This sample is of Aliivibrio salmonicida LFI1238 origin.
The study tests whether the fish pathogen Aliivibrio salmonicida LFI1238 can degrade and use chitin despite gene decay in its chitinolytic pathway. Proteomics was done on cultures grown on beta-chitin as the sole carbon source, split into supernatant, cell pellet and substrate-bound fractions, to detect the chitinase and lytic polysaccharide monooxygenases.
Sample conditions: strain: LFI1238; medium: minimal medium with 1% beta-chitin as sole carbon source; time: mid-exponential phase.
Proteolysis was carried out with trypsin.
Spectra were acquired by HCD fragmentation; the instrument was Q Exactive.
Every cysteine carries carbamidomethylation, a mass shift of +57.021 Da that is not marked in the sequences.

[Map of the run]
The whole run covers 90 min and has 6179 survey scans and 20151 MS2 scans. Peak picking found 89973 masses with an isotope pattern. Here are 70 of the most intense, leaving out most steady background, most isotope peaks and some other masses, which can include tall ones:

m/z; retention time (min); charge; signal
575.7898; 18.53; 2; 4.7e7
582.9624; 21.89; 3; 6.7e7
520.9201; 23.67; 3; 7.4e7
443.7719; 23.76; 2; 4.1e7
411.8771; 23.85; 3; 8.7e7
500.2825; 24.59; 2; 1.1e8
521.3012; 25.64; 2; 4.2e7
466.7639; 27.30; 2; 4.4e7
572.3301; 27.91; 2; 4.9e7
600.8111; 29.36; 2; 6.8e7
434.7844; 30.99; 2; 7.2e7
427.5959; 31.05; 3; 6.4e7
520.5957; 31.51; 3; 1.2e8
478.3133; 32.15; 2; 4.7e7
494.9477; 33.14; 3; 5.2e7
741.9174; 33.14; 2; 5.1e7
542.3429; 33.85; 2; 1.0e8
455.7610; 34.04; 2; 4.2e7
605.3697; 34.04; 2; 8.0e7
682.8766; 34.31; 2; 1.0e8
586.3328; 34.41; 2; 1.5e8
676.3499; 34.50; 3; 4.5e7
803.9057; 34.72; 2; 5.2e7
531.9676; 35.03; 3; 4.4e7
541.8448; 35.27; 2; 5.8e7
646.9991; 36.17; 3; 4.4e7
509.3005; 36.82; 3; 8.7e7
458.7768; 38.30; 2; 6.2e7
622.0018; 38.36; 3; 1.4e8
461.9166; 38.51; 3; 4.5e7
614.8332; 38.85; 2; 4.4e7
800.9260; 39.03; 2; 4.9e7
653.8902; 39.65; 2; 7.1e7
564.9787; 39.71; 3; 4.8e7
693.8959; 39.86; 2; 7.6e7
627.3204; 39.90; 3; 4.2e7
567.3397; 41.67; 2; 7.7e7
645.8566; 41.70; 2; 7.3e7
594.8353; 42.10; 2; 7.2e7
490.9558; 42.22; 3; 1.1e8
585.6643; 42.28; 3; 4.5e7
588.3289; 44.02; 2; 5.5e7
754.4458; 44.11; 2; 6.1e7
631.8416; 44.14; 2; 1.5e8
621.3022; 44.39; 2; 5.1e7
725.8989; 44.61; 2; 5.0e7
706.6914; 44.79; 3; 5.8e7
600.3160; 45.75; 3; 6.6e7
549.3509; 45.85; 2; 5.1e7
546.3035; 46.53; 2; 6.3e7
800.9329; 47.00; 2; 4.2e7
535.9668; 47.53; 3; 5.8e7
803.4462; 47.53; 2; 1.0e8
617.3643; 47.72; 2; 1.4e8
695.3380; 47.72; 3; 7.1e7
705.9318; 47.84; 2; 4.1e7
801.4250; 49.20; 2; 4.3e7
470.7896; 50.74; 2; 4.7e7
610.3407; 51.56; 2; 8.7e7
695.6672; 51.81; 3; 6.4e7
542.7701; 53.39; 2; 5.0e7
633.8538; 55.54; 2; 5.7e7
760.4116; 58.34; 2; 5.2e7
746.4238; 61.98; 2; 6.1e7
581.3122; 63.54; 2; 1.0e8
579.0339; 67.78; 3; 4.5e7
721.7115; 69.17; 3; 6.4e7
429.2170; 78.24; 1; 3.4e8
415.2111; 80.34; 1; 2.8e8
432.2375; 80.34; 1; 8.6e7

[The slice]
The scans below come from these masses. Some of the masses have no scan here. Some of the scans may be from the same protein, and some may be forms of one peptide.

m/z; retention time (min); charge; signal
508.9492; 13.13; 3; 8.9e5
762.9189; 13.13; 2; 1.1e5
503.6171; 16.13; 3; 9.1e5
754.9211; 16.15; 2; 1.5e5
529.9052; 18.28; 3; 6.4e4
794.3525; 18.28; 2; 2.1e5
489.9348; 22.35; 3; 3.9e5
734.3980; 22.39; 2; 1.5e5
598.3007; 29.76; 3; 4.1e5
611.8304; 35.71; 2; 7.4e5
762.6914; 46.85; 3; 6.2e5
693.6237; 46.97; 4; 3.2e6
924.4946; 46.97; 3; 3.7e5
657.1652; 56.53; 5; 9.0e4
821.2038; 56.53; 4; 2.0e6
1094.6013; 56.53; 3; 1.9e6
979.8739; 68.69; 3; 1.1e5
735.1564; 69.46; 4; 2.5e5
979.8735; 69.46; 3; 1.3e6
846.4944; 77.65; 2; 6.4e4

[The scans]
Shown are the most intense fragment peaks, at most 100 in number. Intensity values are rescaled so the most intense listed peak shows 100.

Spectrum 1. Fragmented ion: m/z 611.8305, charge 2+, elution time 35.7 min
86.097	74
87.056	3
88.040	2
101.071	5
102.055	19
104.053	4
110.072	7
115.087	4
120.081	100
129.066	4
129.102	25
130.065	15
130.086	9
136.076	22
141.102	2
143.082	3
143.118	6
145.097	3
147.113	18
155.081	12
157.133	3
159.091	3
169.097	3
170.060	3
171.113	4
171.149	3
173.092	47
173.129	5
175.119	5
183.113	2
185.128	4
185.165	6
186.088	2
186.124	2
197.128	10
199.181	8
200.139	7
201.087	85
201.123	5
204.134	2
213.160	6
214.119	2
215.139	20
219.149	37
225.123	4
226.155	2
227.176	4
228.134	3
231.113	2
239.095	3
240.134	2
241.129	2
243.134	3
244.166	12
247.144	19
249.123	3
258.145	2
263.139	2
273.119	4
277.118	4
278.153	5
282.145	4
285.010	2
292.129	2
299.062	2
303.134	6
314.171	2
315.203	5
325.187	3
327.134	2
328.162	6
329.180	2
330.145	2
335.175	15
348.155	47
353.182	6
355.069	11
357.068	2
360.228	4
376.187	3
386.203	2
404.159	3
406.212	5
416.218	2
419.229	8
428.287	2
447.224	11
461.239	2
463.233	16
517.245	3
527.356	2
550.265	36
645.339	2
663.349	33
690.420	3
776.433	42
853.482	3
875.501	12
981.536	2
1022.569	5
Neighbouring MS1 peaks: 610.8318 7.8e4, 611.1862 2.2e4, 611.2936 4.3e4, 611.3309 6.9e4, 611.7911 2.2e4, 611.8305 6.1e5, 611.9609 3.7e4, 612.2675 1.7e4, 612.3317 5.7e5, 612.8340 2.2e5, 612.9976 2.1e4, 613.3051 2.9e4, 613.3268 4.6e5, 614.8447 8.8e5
Candidates, best first: {"AEFVIISGAGMK": "secure, 99%"}
Protein: Inosine-5'-monophosphate dehydrogenase (guaB, B6EGZ5)
Assignments: 147.113: y1, 278.153: y2, 335.175: y3, 406.212: y4, 463.233: y5, 550.265: y6, 663.349: y7, 776.433: y8, 875.501: y9, 1022.569: y10, 201.087: b2, 348.155: b3, 447.224: b4, 129.102: y1-18, 130.086: y1-17, 645.339: y7-18, 330.145: b3-18, 173.092: a2, 419.229: a4, 101.071: int GA-28, 129.066: int GA, 173.129: int IS-28, 183.113: int IS-18, 185.165: int VI-28, 186.088: int GAG, 199.181: int II-28, 201.123: int IS, 213.160: int VI, 219.149: int FV-28, 227.176: int II, 240.134: int ISG-18, 247.144: int FV, 249.123: int EF-28, 258.145: int ISG, 273.119: int SGAG, 277.118: int EF, 329.180: int ISGA, 360.228: int FVI, 376.187: int EFV, 86.097: imm. L/I, 102.055: imm. E, 104.053: imm. M, 120.081: imm. F
Probable second peptide in the scan: EIGAYYVLAPK, 2+, precursor 612.34. Ions: 243.134: b2, 244.166: y2, 315.203: y3, 428.287: y4, 527.356: y5, 690.420: y6, 853.482: y7, 981.536: y9

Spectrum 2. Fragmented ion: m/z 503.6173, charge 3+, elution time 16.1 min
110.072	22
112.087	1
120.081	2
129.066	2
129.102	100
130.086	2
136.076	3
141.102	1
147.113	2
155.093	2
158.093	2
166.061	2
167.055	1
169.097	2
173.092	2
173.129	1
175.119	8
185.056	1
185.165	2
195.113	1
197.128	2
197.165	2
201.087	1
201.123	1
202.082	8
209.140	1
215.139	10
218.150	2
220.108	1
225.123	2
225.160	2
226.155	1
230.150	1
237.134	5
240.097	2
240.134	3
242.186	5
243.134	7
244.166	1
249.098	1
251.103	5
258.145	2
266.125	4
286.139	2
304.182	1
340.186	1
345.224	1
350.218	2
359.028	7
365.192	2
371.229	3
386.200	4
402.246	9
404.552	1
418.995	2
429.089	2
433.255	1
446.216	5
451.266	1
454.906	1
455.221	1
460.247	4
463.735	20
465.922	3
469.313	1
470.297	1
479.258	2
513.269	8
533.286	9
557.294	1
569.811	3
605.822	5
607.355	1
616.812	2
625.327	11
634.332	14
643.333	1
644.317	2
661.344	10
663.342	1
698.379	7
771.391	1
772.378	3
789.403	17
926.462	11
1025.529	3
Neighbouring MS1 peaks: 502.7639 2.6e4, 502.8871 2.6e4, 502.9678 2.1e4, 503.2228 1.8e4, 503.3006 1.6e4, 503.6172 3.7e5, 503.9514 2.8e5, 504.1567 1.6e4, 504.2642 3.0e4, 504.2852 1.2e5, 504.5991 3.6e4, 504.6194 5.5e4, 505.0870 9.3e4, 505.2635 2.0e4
Candidates, best first: {"LKEIVHQQMGGLR": "secure, 99%"}
Protein: Inosine-5'-monophosphate dehydrogenase (guaB, B6EGZ5)
Assignments: 175.119: y1, 345.224: y3, 402.246: y4, 533.286: y5, 661.344: y6, 789.403: y7, 926.462: y8, 463.735: y8^2, 1025.529: y9, 513.269: y9^2, 569.811: y10^2, 634.332: y11^2, 698.379: y12^2, 465.922: y12^3, 242.186: b2, 371.229: b3, 158.093: y1-17, 644.317: y6-17, 772.378: y7-17, 455.221: y8-17^2, 625.327: y11-18^2, 225.160: b2-17, 209.140: int VH-28, 215.139: int EI-28, 225.123: int EI-18, 230.150: int KE-28, 237.134: int VH, 240.134: int KE-18, 243.134: int EI, 258.145: int KE, 266.125: int HQ, 350.218: int IVH, 365.192: int VHQ, 470.297: int KEIV, 479.258: int EIVH, 110.072: imm. H, 112.087: imm. R-17

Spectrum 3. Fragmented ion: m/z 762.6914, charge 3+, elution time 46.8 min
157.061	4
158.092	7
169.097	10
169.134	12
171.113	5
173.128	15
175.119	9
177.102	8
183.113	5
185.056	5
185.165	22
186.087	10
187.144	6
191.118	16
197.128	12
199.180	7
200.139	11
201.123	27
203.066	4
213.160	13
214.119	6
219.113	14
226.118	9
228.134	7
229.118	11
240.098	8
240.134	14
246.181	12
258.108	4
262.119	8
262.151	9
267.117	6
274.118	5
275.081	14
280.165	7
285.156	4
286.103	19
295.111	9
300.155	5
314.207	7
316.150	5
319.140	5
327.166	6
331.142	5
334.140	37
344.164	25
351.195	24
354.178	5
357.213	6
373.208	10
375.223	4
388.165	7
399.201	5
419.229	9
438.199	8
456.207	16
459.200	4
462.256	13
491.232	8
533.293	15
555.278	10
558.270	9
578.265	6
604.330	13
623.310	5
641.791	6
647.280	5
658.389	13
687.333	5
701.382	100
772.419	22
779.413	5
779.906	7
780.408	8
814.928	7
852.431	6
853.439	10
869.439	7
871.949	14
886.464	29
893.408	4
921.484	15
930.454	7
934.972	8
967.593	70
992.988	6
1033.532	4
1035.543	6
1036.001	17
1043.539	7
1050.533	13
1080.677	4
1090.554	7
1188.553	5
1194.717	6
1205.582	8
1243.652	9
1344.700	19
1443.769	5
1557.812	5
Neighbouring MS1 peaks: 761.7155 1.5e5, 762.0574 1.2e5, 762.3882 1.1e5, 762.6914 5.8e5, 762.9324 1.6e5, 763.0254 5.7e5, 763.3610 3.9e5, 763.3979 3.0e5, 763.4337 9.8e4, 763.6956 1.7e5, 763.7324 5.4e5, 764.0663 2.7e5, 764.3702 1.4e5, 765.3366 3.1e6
Candidates, best first: unknown
Several fragments fit a peptide of similar m/z: FADIVNANVTSLLDKAENPEK, 3+, precursor 763.40. Ions: 219.113: b2, 334.140: b3, 373.208: y3, 687.333: y6, 930.454: y8, 1043.539: y9, 1243.652: y11, 1344.700: y12, 1443.769: y13, 1557.812: y14

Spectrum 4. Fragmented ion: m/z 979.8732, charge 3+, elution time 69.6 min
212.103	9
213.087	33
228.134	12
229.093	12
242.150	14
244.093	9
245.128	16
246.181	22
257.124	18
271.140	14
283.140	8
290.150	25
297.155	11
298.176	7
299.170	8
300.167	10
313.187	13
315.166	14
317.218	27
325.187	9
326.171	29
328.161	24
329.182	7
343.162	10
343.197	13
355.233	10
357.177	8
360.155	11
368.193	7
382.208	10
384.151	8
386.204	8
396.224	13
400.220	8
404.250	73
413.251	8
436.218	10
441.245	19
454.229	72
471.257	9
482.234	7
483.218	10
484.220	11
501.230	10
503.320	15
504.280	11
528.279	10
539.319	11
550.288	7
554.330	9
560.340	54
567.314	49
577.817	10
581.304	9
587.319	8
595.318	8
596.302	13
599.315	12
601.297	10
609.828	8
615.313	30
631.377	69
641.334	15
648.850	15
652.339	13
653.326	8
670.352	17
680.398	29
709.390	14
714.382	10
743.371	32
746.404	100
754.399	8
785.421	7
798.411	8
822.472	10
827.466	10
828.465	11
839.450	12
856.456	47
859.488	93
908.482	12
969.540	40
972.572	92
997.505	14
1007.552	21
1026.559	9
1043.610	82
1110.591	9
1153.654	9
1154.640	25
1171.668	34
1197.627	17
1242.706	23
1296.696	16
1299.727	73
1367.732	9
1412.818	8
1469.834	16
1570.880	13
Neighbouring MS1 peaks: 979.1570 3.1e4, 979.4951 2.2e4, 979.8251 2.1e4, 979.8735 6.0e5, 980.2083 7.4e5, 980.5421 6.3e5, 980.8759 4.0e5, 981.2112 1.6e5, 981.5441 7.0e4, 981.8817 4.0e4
Candidates, best first: {"AAFPDLQIIGGNVATGLGAQALIDAGVSAVK": "secure, 99%"}
Protein: Inosine-5'-monophosphate dehydrogenase (guaB, B6EGZ5)
Assignments: 246.181: y2, 317.218: y3, 404.250: y4, 503.320: y5, 560.340: y6, 631.377: y7, 746.404: y8, 859.488: y9, 972.572: y10, 1043.610: y11, 1171.668: y12, 1242.706: y13, 1299.727: y14, 1412.818: y15, 1469.834: y16, 1570.880: y17, 290.150: b3, 615.313: b6, 743.371: b7, 856.456: b8, 969.540: b9, 1026.559: b10, 1197.627: b12, 1296.696: b13, 1367.732: b14, 1153.654: y12-18, 1154.640: y12-17, 484.220: b5-18, 587.319: a6, 828.465: a8, 213.087: int PD, 228.134: int IGG, 229.093: int GGN, 242.150: int LQ, 244.093: int DAG, 245.128: int FP, 257.124: int GAQ, 271.140: int GNV, 299.170: int GLGA, 313.187: int QAL, 315.166: int AGVS, 326.171: int PDL, 328.161: int GGNV, 329.182: int VATG, 343.162: int DAGV, 343.197: int ATGL, 355.233: int LQI, 357.177: int DLQ, 360.155: int FPD, 386.204: int NVAT, 454.229: int PDLQ, 567.314: int PDLQI, 680.398: int PDLQII

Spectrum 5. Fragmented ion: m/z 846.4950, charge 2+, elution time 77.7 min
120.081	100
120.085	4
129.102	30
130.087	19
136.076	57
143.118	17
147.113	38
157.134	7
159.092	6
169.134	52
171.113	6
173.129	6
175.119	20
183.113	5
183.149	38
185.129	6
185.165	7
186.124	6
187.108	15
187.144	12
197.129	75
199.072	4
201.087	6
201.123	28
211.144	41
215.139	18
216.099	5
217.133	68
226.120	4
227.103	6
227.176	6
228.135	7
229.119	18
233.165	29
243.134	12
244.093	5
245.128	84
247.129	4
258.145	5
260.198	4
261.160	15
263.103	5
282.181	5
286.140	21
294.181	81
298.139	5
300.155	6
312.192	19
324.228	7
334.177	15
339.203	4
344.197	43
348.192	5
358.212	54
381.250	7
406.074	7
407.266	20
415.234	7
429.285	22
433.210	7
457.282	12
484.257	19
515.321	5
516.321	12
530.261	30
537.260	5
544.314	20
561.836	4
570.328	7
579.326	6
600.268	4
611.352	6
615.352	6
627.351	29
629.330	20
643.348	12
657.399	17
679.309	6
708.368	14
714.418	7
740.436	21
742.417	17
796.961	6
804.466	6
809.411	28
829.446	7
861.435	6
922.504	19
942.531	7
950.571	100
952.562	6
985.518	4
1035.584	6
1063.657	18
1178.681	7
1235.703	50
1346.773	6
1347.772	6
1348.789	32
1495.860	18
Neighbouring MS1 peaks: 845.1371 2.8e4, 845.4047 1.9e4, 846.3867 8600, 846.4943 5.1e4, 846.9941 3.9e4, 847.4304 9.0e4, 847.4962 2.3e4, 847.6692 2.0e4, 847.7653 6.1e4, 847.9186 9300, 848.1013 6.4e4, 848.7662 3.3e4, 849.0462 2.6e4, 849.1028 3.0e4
Candidates, best first: {"VPFLGDIPILGYLFK": "secure, 99%"}
Protein: General secretion pathway protein D (epsD, B6EGP3)
Assignments: 147.113: y1, 294.181: y2, 407.266: y3, 570.328: y4, 627.351: y5, 740.436: y6, 950.571: y8, 1063.657: y9, 1178.681: y10, 1235.703: y11, 1348.789: y12, 1495.860: y13, 796.961: y14^2, 197.129: b2, 344.197: b3, 457.282: b4, 629.330: b6, 742.417: b7, 129.102: y1-18, 130.087: y1-17, 169.134: a2, 429.285: a4, 714.418: a7, 143.118: int LG-28, 171.113: int LG, 183.149: int IP-28, 201.123: int DI-28, 211.144: int IP, 217.133: int PF-28, 227.176: int IL, 229.119: int DI, 233.165: int FL-28, 245.128: int PF, 261.160: int FL, 286.140: int LGD, 324.228: int IPI, 334.177: int LGY, 358.212: int PFL, 381.250: int PILG, 415.234: int PFLG, 433.210: int FLGD, 530.261: int PFLGD, 544.314: int PILGY, 643.348: int PFLGDI, 657.399: int PILGYL, 120.081: imm. F, 136.076: imm. Y

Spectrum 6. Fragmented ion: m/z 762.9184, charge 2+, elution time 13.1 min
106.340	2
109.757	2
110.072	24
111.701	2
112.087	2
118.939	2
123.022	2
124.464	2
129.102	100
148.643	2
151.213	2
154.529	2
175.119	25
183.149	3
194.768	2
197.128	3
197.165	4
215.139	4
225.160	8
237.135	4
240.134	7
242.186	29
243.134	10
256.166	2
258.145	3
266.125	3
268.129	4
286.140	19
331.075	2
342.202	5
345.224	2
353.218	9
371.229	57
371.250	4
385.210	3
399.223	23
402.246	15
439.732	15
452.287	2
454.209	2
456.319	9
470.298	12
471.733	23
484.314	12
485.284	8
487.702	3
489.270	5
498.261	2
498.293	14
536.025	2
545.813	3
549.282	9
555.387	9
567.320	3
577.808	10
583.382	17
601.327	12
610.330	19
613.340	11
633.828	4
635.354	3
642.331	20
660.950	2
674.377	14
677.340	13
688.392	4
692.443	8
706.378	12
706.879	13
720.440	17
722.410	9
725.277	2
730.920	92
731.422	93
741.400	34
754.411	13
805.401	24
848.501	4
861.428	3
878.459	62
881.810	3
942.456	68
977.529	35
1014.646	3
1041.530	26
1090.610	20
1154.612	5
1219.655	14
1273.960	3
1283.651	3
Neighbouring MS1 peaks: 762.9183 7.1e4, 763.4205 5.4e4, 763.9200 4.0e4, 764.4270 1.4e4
Relative to scan 2, this peptide measures about 15.99 Da heavier. Recurring here: that scan's b2, b3, y1, y3 and y4. Shifted by that mass, divided by the ion's charge: that scan's y5 to 549.282, y6 to 677.340, y7 to 805.401, y8 to 942.456, y8^2 to 471.733.
Candidates, best first: {"LKEIVHQQM[Oxidation]GGLR": "secure, 99%"}
Protein: Inosine-5'-monophosphate dehydrogenase (guaB, B6EGZ5)
Assignments: 175.119: y1, 345.224: y3, 402.246: y4, 549.282: y5, 677.340: y6, 805.401: y7, 942.456: y8, 471.733: y8^2, 1041.530: y9, 1154.612: y10, 577.808: y10^2, 1283.651: y11, 642.331: y11^2, 706.378: y12^2, 242.186: b2, 371.229: b3, 484.314: b4, 583.382: b5, 720.440: b6, 848.501: b7, 485.284: y5-64, 613.340: y6-64, 741.400: y7-64, 878.459: y8-64, 439.732: y8-64^2, 977.529: y9-64, 1090.610: y10-64, 545.813: y10-64^2, 1219.655: y11-64, 610.330: y11-64^2, 674.377: y12-64^2, 225.160: b2-17, 353.218: b3-18, 456.319: a4, 555.387: a5, 692.443: a6, 730.920: precursor-64^2, 754.411: precursor-17^2, 342.202: int EIV, 470.298: int KEIV, 110.072: imm. H, 112.087: imm. R-17, 706.879: y12^2+i, 731.422: precursor-64^2+i

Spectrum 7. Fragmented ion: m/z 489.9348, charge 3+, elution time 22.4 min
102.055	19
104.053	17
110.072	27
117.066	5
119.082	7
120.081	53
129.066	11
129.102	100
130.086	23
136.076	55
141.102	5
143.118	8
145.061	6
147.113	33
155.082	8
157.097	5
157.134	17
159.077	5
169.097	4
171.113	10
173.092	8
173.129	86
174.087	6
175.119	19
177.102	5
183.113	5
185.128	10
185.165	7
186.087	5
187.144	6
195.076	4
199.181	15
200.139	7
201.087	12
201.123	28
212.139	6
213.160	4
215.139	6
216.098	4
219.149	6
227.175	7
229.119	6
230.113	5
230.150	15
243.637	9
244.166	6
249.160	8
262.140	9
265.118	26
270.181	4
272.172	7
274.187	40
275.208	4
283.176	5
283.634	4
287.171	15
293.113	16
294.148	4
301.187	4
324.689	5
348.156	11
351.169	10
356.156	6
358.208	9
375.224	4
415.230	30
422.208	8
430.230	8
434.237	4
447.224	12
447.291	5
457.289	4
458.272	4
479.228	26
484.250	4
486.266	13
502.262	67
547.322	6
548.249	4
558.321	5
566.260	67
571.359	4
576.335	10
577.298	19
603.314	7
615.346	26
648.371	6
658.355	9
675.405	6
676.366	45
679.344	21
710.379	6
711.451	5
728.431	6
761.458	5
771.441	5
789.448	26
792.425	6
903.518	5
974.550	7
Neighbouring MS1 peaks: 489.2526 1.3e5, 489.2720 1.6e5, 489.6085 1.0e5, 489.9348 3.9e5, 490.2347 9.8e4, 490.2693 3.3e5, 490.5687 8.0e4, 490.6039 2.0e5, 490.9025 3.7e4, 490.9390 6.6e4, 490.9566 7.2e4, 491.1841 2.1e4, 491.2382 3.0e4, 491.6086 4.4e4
Candidates, best first: {"TKAEFVIISGAGM[Oxidation]K": "secure, 99%"}
Protein: Inosine-5'-monophosphate dehydrogenase (guaB, B6EGZ5)
Assignments: 147.113: y1, 294.148: y2, 351.169: y3, 422.208: y4, 479.228: y5, 566.260: y6, 283.634: y6^2, 679.344: y7, 792.425: y8, 230.150: b2, 301.187: b3, 430.230: b4, 577.298: b5, 676.366: b6, 789.448: b7, 129.102: y1-18, 130.086: y1-17, 287.171: y3-64, 358.208: y4-64, 415.230: y5-64, 502.262: y6-64, 548.249: y6-18, 615.346: y7-64, 728.431: y8-64, 212.139: b2-18, 283.176: b3-18, 658.355: b6-18, 771.441: b7-18, 648.371: a6, 761.458: a7, 186.087: int GAG, 216.098: int SGA, 348.156: int AEF, 447.224: int AEFV, 102.055: imm. E, 104.053: imm. M, 120.081: imm. F
Probable second peptide in the scan: SLYEADLVETAKK, 3+, precursor 489.60. Ions: 201.123: b2, 275.208: y2, 447.291: y4, 576.335: y5, 675.405: y6, 903.518: y8, 974.550: y9

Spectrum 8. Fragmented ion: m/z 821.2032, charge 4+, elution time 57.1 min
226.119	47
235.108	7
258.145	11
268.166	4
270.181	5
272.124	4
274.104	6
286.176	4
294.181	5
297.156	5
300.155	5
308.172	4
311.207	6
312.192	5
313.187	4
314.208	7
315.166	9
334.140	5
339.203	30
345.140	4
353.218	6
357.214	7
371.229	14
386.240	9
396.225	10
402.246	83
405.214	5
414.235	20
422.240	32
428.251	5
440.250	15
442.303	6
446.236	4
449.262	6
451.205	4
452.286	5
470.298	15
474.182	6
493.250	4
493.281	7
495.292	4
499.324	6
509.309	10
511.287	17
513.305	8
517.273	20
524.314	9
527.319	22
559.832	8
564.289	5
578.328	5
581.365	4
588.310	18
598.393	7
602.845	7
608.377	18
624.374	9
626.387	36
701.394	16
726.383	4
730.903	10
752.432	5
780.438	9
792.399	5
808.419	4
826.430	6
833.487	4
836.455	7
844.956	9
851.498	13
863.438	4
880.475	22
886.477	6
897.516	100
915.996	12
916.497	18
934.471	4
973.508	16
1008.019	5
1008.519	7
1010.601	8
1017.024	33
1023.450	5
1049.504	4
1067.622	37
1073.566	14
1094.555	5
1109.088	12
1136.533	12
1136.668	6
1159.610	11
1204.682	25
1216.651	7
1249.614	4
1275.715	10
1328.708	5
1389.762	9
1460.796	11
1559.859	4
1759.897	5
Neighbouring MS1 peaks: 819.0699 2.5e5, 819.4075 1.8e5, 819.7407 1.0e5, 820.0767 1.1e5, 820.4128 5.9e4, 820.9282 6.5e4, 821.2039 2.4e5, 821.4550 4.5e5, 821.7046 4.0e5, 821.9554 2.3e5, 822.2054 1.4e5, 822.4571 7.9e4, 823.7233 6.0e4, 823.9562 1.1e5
Candidates, best first: {"IVTGVGVPQITAISDAAEVANAHGIPVIADGGIR": "secure, 99%"}
Protein: Inosine-5'-monophosphate dehydrogenase (guaB, B6EGZ5)
Assignments: 402.246: y4, 517.273: y5, 588.310: y6, 701.394: y7, 897.516: y9, 449.262: y9^2, 1010.601: y10, 1067.622: y11, 1204.682: y12, 602.845: y12^2, 1275.715: y13, 1389.762: y14, 1460.796: y15, 730.903: y15^2, 1559.859: y16, 780.438: y16^2, 844.956: y17^2, 880.475: y18^2, 915.996: y19^2, 973.508: y20^2, 1017.024: y21^2, 1073.566: y22^2, 1109.088: y23^2, 1159.610: y24^2, 1328.708: y27^2, 314.208: b3, 371.229: b4, 470.298: b5, 527.319: b6, 626.387: b7, 851.498: b9, 1136.668: b12, 1008.019: y21-18^2, 1008.519: y21-17^2, 353.218: b4-18, 452.286: b5-18, 509.309: b6-18, 608.377: b7-18, 833.487: b9-18, 442.303: a5, 499.324: a6, 598.393: a7, 226.119: int PQ, 258.145: int VTG, 268.166: int GIP, 272.124: int AAE, 274.104: int SDA, 286.176: int ITA, 300.155: int AEV, 308.172: int HGI, 313.187: int GVGV, 315.166: int TGVG, 339.203: int PQI, 345.140: int SDAA, 357.214: int VTGV, 414.235: int QITA, 440.250: int PQIT, 511.287: int PQITA, 624.374: int PQITAI, 916.497: y19^2+i

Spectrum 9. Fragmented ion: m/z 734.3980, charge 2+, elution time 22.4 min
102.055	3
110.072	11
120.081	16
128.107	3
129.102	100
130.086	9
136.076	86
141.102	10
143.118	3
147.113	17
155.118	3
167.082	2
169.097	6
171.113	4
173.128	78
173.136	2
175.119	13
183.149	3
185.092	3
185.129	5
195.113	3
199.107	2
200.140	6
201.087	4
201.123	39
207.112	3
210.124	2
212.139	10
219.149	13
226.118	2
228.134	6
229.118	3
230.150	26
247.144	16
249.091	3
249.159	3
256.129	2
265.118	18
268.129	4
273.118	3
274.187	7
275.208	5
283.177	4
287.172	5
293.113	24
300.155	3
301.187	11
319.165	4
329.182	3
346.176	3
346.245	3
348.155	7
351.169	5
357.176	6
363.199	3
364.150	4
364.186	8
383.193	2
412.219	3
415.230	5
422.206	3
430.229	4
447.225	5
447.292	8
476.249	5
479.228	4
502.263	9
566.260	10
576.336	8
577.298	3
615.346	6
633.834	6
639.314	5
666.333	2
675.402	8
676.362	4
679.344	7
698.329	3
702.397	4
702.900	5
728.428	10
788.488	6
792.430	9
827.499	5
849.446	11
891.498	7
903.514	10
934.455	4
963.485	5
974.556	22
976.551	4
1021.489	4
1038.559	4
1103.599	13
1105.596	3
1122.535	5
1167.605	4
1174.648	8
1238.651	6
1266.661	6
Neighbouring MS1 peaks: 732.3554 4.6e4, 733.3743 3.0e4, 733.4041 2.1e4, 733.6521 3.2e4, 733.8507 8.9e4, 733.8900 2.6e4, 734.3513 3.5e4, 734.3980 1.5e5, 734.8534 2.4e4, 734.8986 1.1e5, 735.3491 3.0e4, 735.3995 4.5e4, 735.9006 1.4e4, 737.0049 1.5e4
Same neutral mass as scan 7, at another charge and at about the same time. Recurring here: that scan's b6, y1, y3, y4, y5, y6, y7 and y8.
Candidates, best first: {"TKAEFVIISGAGM[Oxidation]K": "secure, 99%"}
Protein: Inosine-5'-monophosphate dehydrogenase (guaB, B6EGZ5)
Assignments: 147.113: y1, 351.169: y3, 422.206: y4, 479.228: y5, 566.260: y6, 679.344: y7, 792.430: y8, 891.498: y9, 1038.559: y10, 1167.605: y11, 1238.651: y12, 230.150: b2, 301.187: b3, 430.229: b4, 577.298: b5, 676.362: b6, 1174.648: b12, 129.102: y1-18, 130.086: y1-17, 287.172: y3-64, 415.230: y5-64, 502.263: y6-64, 615.346: y7-64, 728.428: y8-64, 827.499: y9-64, 212.139: b2-18, 283.177: b3-18, 412.219: b4-18, 702.397: precursor-64^2, 102.055: imm. E, 120.081: imm. F, 702.900: precursor-64^2+i
Probable second peptide in the scan: SLYEADLVETAKK, 2+, precursor 733.89. Ions: 201.123: b2, 275.208: y2, 346.245: y3, 364.186: b3, 447.292: y4, 576.336: y5, 675.402: y6, 788.488: y7, 903.514: y8, 974.556: y9, 1103.599: y10, 1266.661: y11

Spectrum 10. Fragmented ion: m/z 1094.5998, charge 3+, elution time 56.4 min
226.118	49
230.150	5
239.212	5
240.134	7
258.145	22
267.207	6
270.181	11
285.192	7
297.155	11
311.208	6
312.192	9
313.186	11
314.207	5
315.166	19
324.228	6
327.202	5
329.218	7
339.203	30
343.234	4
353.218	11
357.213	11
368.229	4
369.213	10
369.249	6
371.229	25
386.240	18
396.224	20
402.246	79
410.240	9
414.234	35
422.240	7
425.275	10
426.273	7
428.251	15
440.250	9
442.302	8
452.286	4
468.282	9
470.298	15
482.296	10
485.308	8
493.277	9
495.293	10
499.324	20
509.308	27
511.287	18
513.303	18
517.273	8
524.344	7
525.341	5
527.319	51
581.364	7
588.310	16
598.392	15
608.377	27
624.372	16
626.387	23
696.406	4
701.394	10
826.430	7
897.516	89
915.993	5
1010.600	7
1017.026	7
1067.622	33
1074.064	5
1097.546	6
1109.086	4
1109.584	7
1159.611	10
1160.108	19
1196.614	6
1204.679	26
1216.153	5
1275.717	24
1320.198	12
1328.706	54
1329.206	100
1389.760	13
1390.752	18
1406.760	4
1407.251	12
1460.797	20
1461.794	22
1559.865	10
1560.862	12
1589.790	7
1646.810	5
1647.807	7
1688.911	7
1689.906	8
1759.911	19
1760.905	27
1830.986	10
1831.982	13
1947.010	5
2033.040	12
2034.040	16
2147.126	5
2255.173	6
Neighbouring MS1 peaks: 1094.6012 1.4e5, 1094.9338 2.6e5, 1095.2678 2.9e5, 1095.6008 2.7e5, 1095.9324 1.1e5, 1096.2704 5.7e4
The same neutral mass as scan 8, at another charge. Shared peaks include that scan's y14, y15, y16, y19^2, y21^2, y23^2, y24^2 and y27^2.
Candidates, best first: {"IVTGVGVPQITAISDAAEVANAHGIPVIADGGIR": "secure, 99%"}
Protein: Inosine-5'-monophosphate dehydrogenase (guaB, B6EGZ5)
Assignments: 402.246: y4, 517.273: y5, 588.310: y6, 701.394: y7, 897.516: y9, 1010.600: y10, 1067.622: y11, 1204.679: y12, 1275.717: y13, 1389.760: y14, 1460.797: y15, 1559.865: y16, 1688.911: y17, 1830.986: y19, 915.993: y19^2, 2033.040: y21, 1017.026: y21^2, 1109.086: y23^2, 1159.611: y24^2, 1216.153: y25^2, 1328.706: y27^2, 1406.760: y29^2, 314.207: b3, 371.229: b4, 470.298: b5, 527.319: b6, 626.387: b7, 1320.198: y27-17^2, 353.218: b4-18, 452.286: b5-18, 509.308: b6-18, 608.377: b7-18, 2255.173: b24-17, 343.234: a4, 442.302: a5, 499.324: a6, 598.392: a7, 226.118: int PQ, 240.134: int VTG-18, 258.145: int VTG, 313.186: int GVGV, 315.166: int TGVG, 339.203: int PQI, 357.213: int VTGV, 414.234: int QITA, 440.250: int PQIT, 511.287: int PQITA, 624.372: int PQITAI, 1109.584: y23^2+i, 1160.108: y24^2+i, 1329.206: y27^2+i, 1390.752: y14+i, 1407.251: y29^2+i, 1461.794: y15+i, 1560.862: y16+i, 1689.906: y17+i, 1831.982: y19+i, 2034.040: y21+i

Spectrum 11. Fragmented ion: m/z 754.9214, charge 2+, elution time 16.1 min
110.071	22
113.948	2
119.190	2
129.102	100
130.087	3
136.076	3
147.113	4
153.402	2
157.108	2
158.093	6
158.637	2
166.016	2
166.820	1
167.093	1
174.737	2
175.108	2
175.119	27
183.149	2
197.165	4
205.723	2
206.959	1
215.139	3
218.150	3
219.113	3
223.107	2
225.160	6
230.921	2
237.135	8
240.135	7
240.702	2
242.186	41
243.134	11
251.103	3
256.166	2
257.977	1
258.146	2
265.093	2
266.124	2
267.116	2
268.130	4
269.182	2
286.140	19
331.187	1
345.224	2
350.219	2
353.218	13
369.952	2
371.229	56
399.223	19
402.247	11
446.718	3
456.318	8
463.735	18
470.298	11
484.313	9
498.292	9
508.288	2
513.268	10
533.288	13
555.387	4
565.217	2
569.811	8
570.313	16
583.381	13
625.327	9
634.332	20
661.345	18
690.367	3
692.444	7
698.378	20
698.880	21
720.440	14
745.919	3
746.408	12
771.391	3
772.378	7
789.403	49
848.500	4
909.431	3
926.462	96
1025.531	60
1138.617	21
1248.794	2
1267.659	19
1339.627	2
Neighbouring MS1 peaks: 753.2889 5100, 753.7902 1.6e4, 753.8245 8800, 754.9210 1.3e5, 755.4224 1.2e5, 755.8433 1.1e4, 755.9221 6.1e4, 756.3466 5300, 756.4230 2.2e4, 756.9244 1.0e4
Same neutral mass as scan 2, at another charge and at about the same time. Recurring here: scan 2's y7, y8, y8^2, y9, y9^2, y10^2, y11^2 and y12^2.
Candidates, best first: {"LKEIVHQQMGGLR": "secure, 99%"}
Protein: Inosine-5'-monophosphate dehydrogenase (guaB, B6EGZ5)
Assignments: 175.119: y1, 345.224: y3, 402.247: y4, 533.288: y5, 661.345: y6, 789.403: y7, 926.462: y8, 463.735: y8^2, 1025.531: y9, 513.268: y9^2, 1138.617: y10, 569.811: y10^2, 1267.659: y11, 634.332: y11^2, 698.378: y12^2, 242.186: b2, 371.229: b3, 484.313: b4, 583.381: b5, 720.440: b6, 848.500: b7, 157.108: y1-18, 158.093: y1-17, 772.378: y7-17, 909.431: y8-17, 625.327: y11-18^2, 225.160: b2-17, 353.218: b3-18, 456.318: a4, 555.387: a5, 692.444: a6, 745.919: precursor-18^2, 746.408: precursor-17^2, 215.139: int EI-28, 237.135: int VH, 240.135: int KE-18, 243.134: int EI, 258.146: int KE, 266.124: int HQ, 350.219: int IVH, 470.298: int KEIV, 110.071: imm. H, 698.880: y12^2+i

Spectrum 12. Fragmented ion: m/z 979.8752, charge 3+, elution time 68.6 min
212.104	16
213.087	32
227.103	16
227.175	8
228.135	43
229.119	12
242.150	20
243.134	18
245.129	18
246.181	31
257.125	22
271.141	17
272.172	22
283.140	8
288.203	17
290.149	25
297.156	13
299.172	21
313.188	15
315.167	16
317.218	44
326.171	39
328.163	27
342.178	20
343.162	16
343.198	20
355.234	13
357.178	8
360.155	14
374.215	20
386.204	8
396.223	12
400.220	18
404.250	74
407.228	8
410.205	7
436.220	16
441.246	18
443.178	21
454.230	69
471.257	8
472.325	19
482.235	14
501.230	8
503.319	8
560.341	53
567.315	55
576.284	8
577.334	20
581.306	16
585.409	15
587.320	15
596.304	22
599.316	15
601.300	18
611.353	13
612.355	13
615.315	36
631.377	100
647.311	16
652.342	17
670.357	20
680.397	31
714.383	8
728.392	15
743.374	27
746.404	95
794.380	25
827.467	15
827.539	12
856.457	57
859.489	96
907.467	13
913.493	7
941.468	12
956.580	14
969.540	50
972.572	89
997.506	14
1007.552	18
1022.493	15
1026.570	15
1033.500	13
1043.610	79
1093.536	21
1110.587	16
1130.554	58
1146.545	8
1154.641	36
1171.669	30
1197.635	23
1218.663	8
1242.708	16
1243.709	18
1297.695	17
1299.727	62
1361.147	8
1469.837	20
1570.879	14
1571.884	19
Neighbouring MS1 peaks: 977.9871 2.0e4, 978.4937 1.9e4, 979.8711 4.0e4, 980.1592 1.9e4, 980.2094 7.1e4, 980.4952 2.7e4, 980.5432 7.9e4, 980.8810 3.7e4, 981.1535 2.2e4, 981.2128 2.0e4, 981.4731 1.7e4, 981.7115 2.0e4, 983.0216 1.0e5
The same precursor as scan 4. The peaks in common include that scan's y9, y10, y11, y12, y13, y14, y16 and y17.
Candidates, best first: {"AAFPDLQIIGGNVATGLGAQALIDAGVSAVK": "secure, 99%"}
Protein: Inosine-5'-monophosphate dehydrogenase (guaB, B6EGZ5)
Assignments: 246.181: y2, 317.218: y3, 404.250: y4, 503.319: y5, 560.341: y6, 631.377: y7, 746.404: y8, 859.489: y9, 972.572: y10, 1043.610: y11, 1171.669: y12, 1242.708: y13, 1299.727: y14, 1469.837: y16, 1570.879: y17, 290.149: b3, 615.315: b6, 743.374: b7, 856.457: b8, 969.540: b9, 1026.570: b10, 1197.635: b12, 728.392: y8-18, 1154.641: y12-17, 577.334: y12-18^2, 587.320: a6, 213.087: int PD, 227.175: int II, 228.135: int IGG, 229.119: int DL, 242.150: int LQ, 245.129: int FP, 257.125: int GAQ, 271.141: int GNV, 299.172: int GLGA, 313.188: int QAL, 315.167: int AGVS, 326.171: int PDL, 328.163: int GGNV, 342.178: int IGGN, 343.162: int DAGV, 343.198: int ATGL, 355.234: int LQI, 357.178: int DLQ, 360.155: int FPD, 386.204: int NVAT, 454.230: int PDLQ, 567.315: int PDLQI, 680.397: int PDLQII, 1243.709: y13+i, 1571.884: y17+i

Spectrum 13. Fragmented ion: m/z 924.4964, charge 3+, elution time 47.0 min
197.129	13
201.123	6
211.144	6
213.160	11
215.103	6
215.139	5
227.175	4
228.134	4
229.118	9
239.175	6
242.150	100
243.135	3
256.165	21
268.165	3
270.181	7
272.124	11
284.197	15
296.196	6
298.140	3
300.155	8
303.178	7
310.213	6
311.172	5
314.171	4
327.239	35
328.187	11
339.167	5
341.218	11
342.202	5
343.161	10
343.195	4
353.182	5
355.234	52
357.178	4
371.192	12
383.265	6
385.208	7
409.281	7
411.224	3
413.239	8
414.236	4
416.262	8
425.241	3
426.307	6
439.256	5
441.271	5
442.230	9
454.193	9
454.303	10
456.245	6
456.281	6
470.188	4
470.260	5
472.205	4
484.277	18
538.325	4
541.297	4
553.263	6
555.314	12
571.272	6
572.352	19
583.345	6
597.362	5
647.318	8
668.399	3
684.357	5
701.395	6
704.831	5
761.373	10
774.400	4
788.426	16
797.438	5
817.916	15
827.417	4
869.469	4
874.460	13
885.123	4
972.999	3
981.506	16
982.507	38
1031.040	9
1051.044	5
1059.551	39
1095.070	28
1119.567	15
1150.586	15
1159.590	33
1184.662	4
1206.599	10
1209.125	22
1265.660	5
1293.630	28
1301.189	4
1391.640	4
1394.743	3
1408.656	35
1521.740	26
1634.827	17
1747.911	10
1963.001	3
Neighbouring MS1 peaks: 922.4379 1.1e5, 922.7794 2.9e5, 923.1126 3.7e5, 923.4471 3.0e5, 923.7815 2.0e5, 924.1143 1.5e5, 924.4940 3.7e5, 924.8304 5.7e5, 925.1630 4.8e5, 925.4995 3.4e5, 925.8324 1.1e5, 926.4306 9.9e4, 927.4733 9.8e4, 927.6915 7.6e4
Candidates, best first: {"VAALVEAGVDVLLIDSSHGHSEGVLQR": "secure, 99%"}
Protein: Inosine-5'-monophosphate dehydrogenase (guaB, B6EGZ5)
Assignments: 303.178: y2, 416.262: y3, 572.352: y5, 701.395: y6, 788.426: y7, 982.507: y9, 1119.567: y10, 1206.599: y11, 1293.630: y12, 647.318: y12^2, 1408.656: y13, 704.831: y13^2, 1521.740: y14, 761.373: y14^2, 1634.827: y15, 817.916: y15^2, 1747.911: y16, 874.460: y16^2, 981.506: y18^2, 1031.040: y19^2, 1059.551: y20^2, 1095.070: y21^2, 1159.590: y22^2, 1209.125: y23^2, 1265.660: y24^2, 1301.189: y25^2, 242.150: b3, 355.234: b4, 454.303: b5, 583.345: b6, 1391.640: y13-17, 972.999: y18-17^2, 1051.044: y20-17^2, 1150.586: y22-18^2, 327.239: a4, 426.307: a5, 201.123: int VE-28, 213.160: int LV, 215.103: int VD, 227.175: int LL, 228.134: int AGV, 229.118: int VE, 256.165: int AAL, 270.181: int GVL, 272.124: int GVD, 284.197: int ALV, 300.155: int VEA, 314.171: int VDV, 328.187: int DVL, 341.218: int VLQ, 342.202: int LVE, 343.161: int AGVD, 357.178: int VEAG, 371.192: int GVDV, 413.239: int ALVE, 441.271: int DVLL

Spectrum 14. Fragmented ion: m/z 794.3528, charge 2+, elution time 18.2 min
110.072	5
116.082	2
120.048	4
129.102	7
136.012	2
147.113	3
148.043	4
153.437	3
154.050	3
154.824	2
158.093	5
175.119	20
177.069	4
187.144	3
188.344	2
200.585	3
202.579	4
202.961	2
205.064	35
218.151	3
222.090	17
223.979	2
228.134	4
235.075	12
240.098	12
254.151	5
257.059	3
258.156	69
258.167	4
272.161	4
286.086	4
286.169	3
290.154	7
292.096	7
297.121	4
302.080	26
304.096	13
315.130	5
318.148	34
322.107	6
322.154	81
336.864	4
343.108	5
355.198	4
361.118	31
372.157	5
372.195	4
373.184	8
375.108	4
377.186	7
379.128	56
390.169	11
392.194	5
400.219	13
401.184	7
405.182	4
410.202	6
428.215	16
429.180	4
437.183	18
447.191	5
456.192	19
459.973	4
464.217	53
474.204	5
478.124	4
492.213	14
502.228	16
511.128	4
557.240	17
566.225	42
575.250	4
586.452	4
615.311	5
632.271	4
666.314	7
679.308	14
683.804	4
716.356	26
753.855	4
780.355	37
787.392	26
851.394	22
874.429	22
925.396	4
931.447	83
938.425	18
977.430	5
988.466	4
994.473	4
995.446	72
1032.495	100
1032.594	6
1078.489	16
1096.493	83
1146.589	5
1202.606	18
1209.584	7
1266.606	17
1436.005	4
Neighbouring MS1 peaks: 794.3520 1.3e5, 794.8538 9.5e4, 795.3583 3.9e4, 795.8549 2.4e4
Candidates, best first: {"SSM[Oxidation]GLTGSATIEDM[Oxidation]R": "secure, 99%"}
Protein: Inosine-5'-monophosphate dehydrogenase (guaB, B6EGZ5)
Assignments: 175.119: y1, 322.154: y2, 437.183: y3, 566.225: y4, 679.308: y5, 780.355: y6, 851.394: y7, 938.425: y8, 995.446: y9, 1096.493: y10, 1209.584: y11, 1266.606: y12, 322.107: b3, 379.128: b4, 492.213: b5, 158.093: y1-17, 258.156: y2-64, 373.184: y3-64, 502.228: y4-64, 615.311: y5-64, 716.356: y6-64, 787.392: y7-64, 874.429: y8-64, 931.447: y9-64, 977.430: y9-18, 1032.495: y10-64, 1078.489: y10-18, 1202.606: y12-64, 304.096: b3-18, 315.130: b4-64, 361.118: b4-18, 428.215: b5-64, 474.204: b5-18, 575.250: b6-18, 632.271: b7-18, 464.217: a5, 177.069: int M[Oxidation]G-28, 205.064: int M[Oxidation]G, 235.075: int SM[Oxidation], 254.151: int GLT-18, 272.161: int GLT, 292.096: int SM[Oxidation]G, 318.148: int M[Oxidation]GL, 405.182: int SM[Oxidation]GL

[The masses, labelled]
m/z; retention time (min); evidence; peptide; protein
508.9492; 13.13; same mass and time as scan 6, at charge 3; LKEIVHQQM[Oxidation]GGLR; guaB
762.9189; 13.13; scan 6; LKEIVHQQM[Oxidation]GGLR; guaB
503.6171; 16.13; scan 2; LKEIVHQQMGGLR; guaB
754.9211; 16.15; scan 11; LKEIVHQQMGGLR; guaB
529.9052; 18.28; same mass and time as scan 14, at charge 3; SSM[Oxidation]GLTGSATIEDM[Oxidation]R; guaB
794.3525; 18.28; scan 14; SSM[Oxidation]GLTGSATIEDM[Oxidation]R; guaB
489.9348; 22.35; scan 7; TKAEFVIISGAGM[Oxidation]K; guaB
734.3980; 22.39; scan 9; TKAEFVIISGAGM[Oxidation]K; guaB
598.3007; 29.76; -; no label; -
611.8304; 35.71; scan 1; AEFVIISGAGMK; guaB
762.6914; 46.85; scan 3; no label; -
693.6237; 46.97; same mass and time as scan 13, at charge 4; VAALVEAGVDVLLIDSSHGHSEGVLQR; guaB
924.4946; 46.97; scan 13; VAALVEAGVDVLLIDSSHGHSEGVLQR; guaB
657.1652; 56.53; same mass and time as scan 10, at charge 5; IVTGVGVPQITAISDAAEVANAHGIPVIADGGIR; guaB
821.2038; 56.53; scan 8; IVTGVGVPQITAISDAAEVANAHGIPVIADGGIR; guaB
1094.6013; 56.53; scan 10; IVTGVGVPQITAISDAAEVANAHGIPVIADGGIR; guaB
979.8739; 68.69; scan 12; AAFPDLQIIGGNVATGLGAQALIDAGVSAVK; guaB
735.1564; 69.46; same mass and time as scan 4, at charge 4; AAFPDLQIIGGNVATGLGAQALIDAGVSAVK; guaB
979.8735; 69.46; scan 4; AAFPDLQIIGGNVATGLGAQALIDAGVSAVK; guaB
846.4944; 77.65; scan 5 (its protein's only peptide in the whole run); VPFLGDIPILGYLFK; epsD (rests on one peptide)

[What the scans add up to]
- Scans 1, 2, 4, 6, 7, 8, 9, 10, 11, 12, 13 and 14: 7 peptides of Inosine-5'-monophosphate dehydrogenase (guaB, B6EGZ5). These scans cover residues 234-260, 266-296, 309-342 and 427-468 of its 487 residues.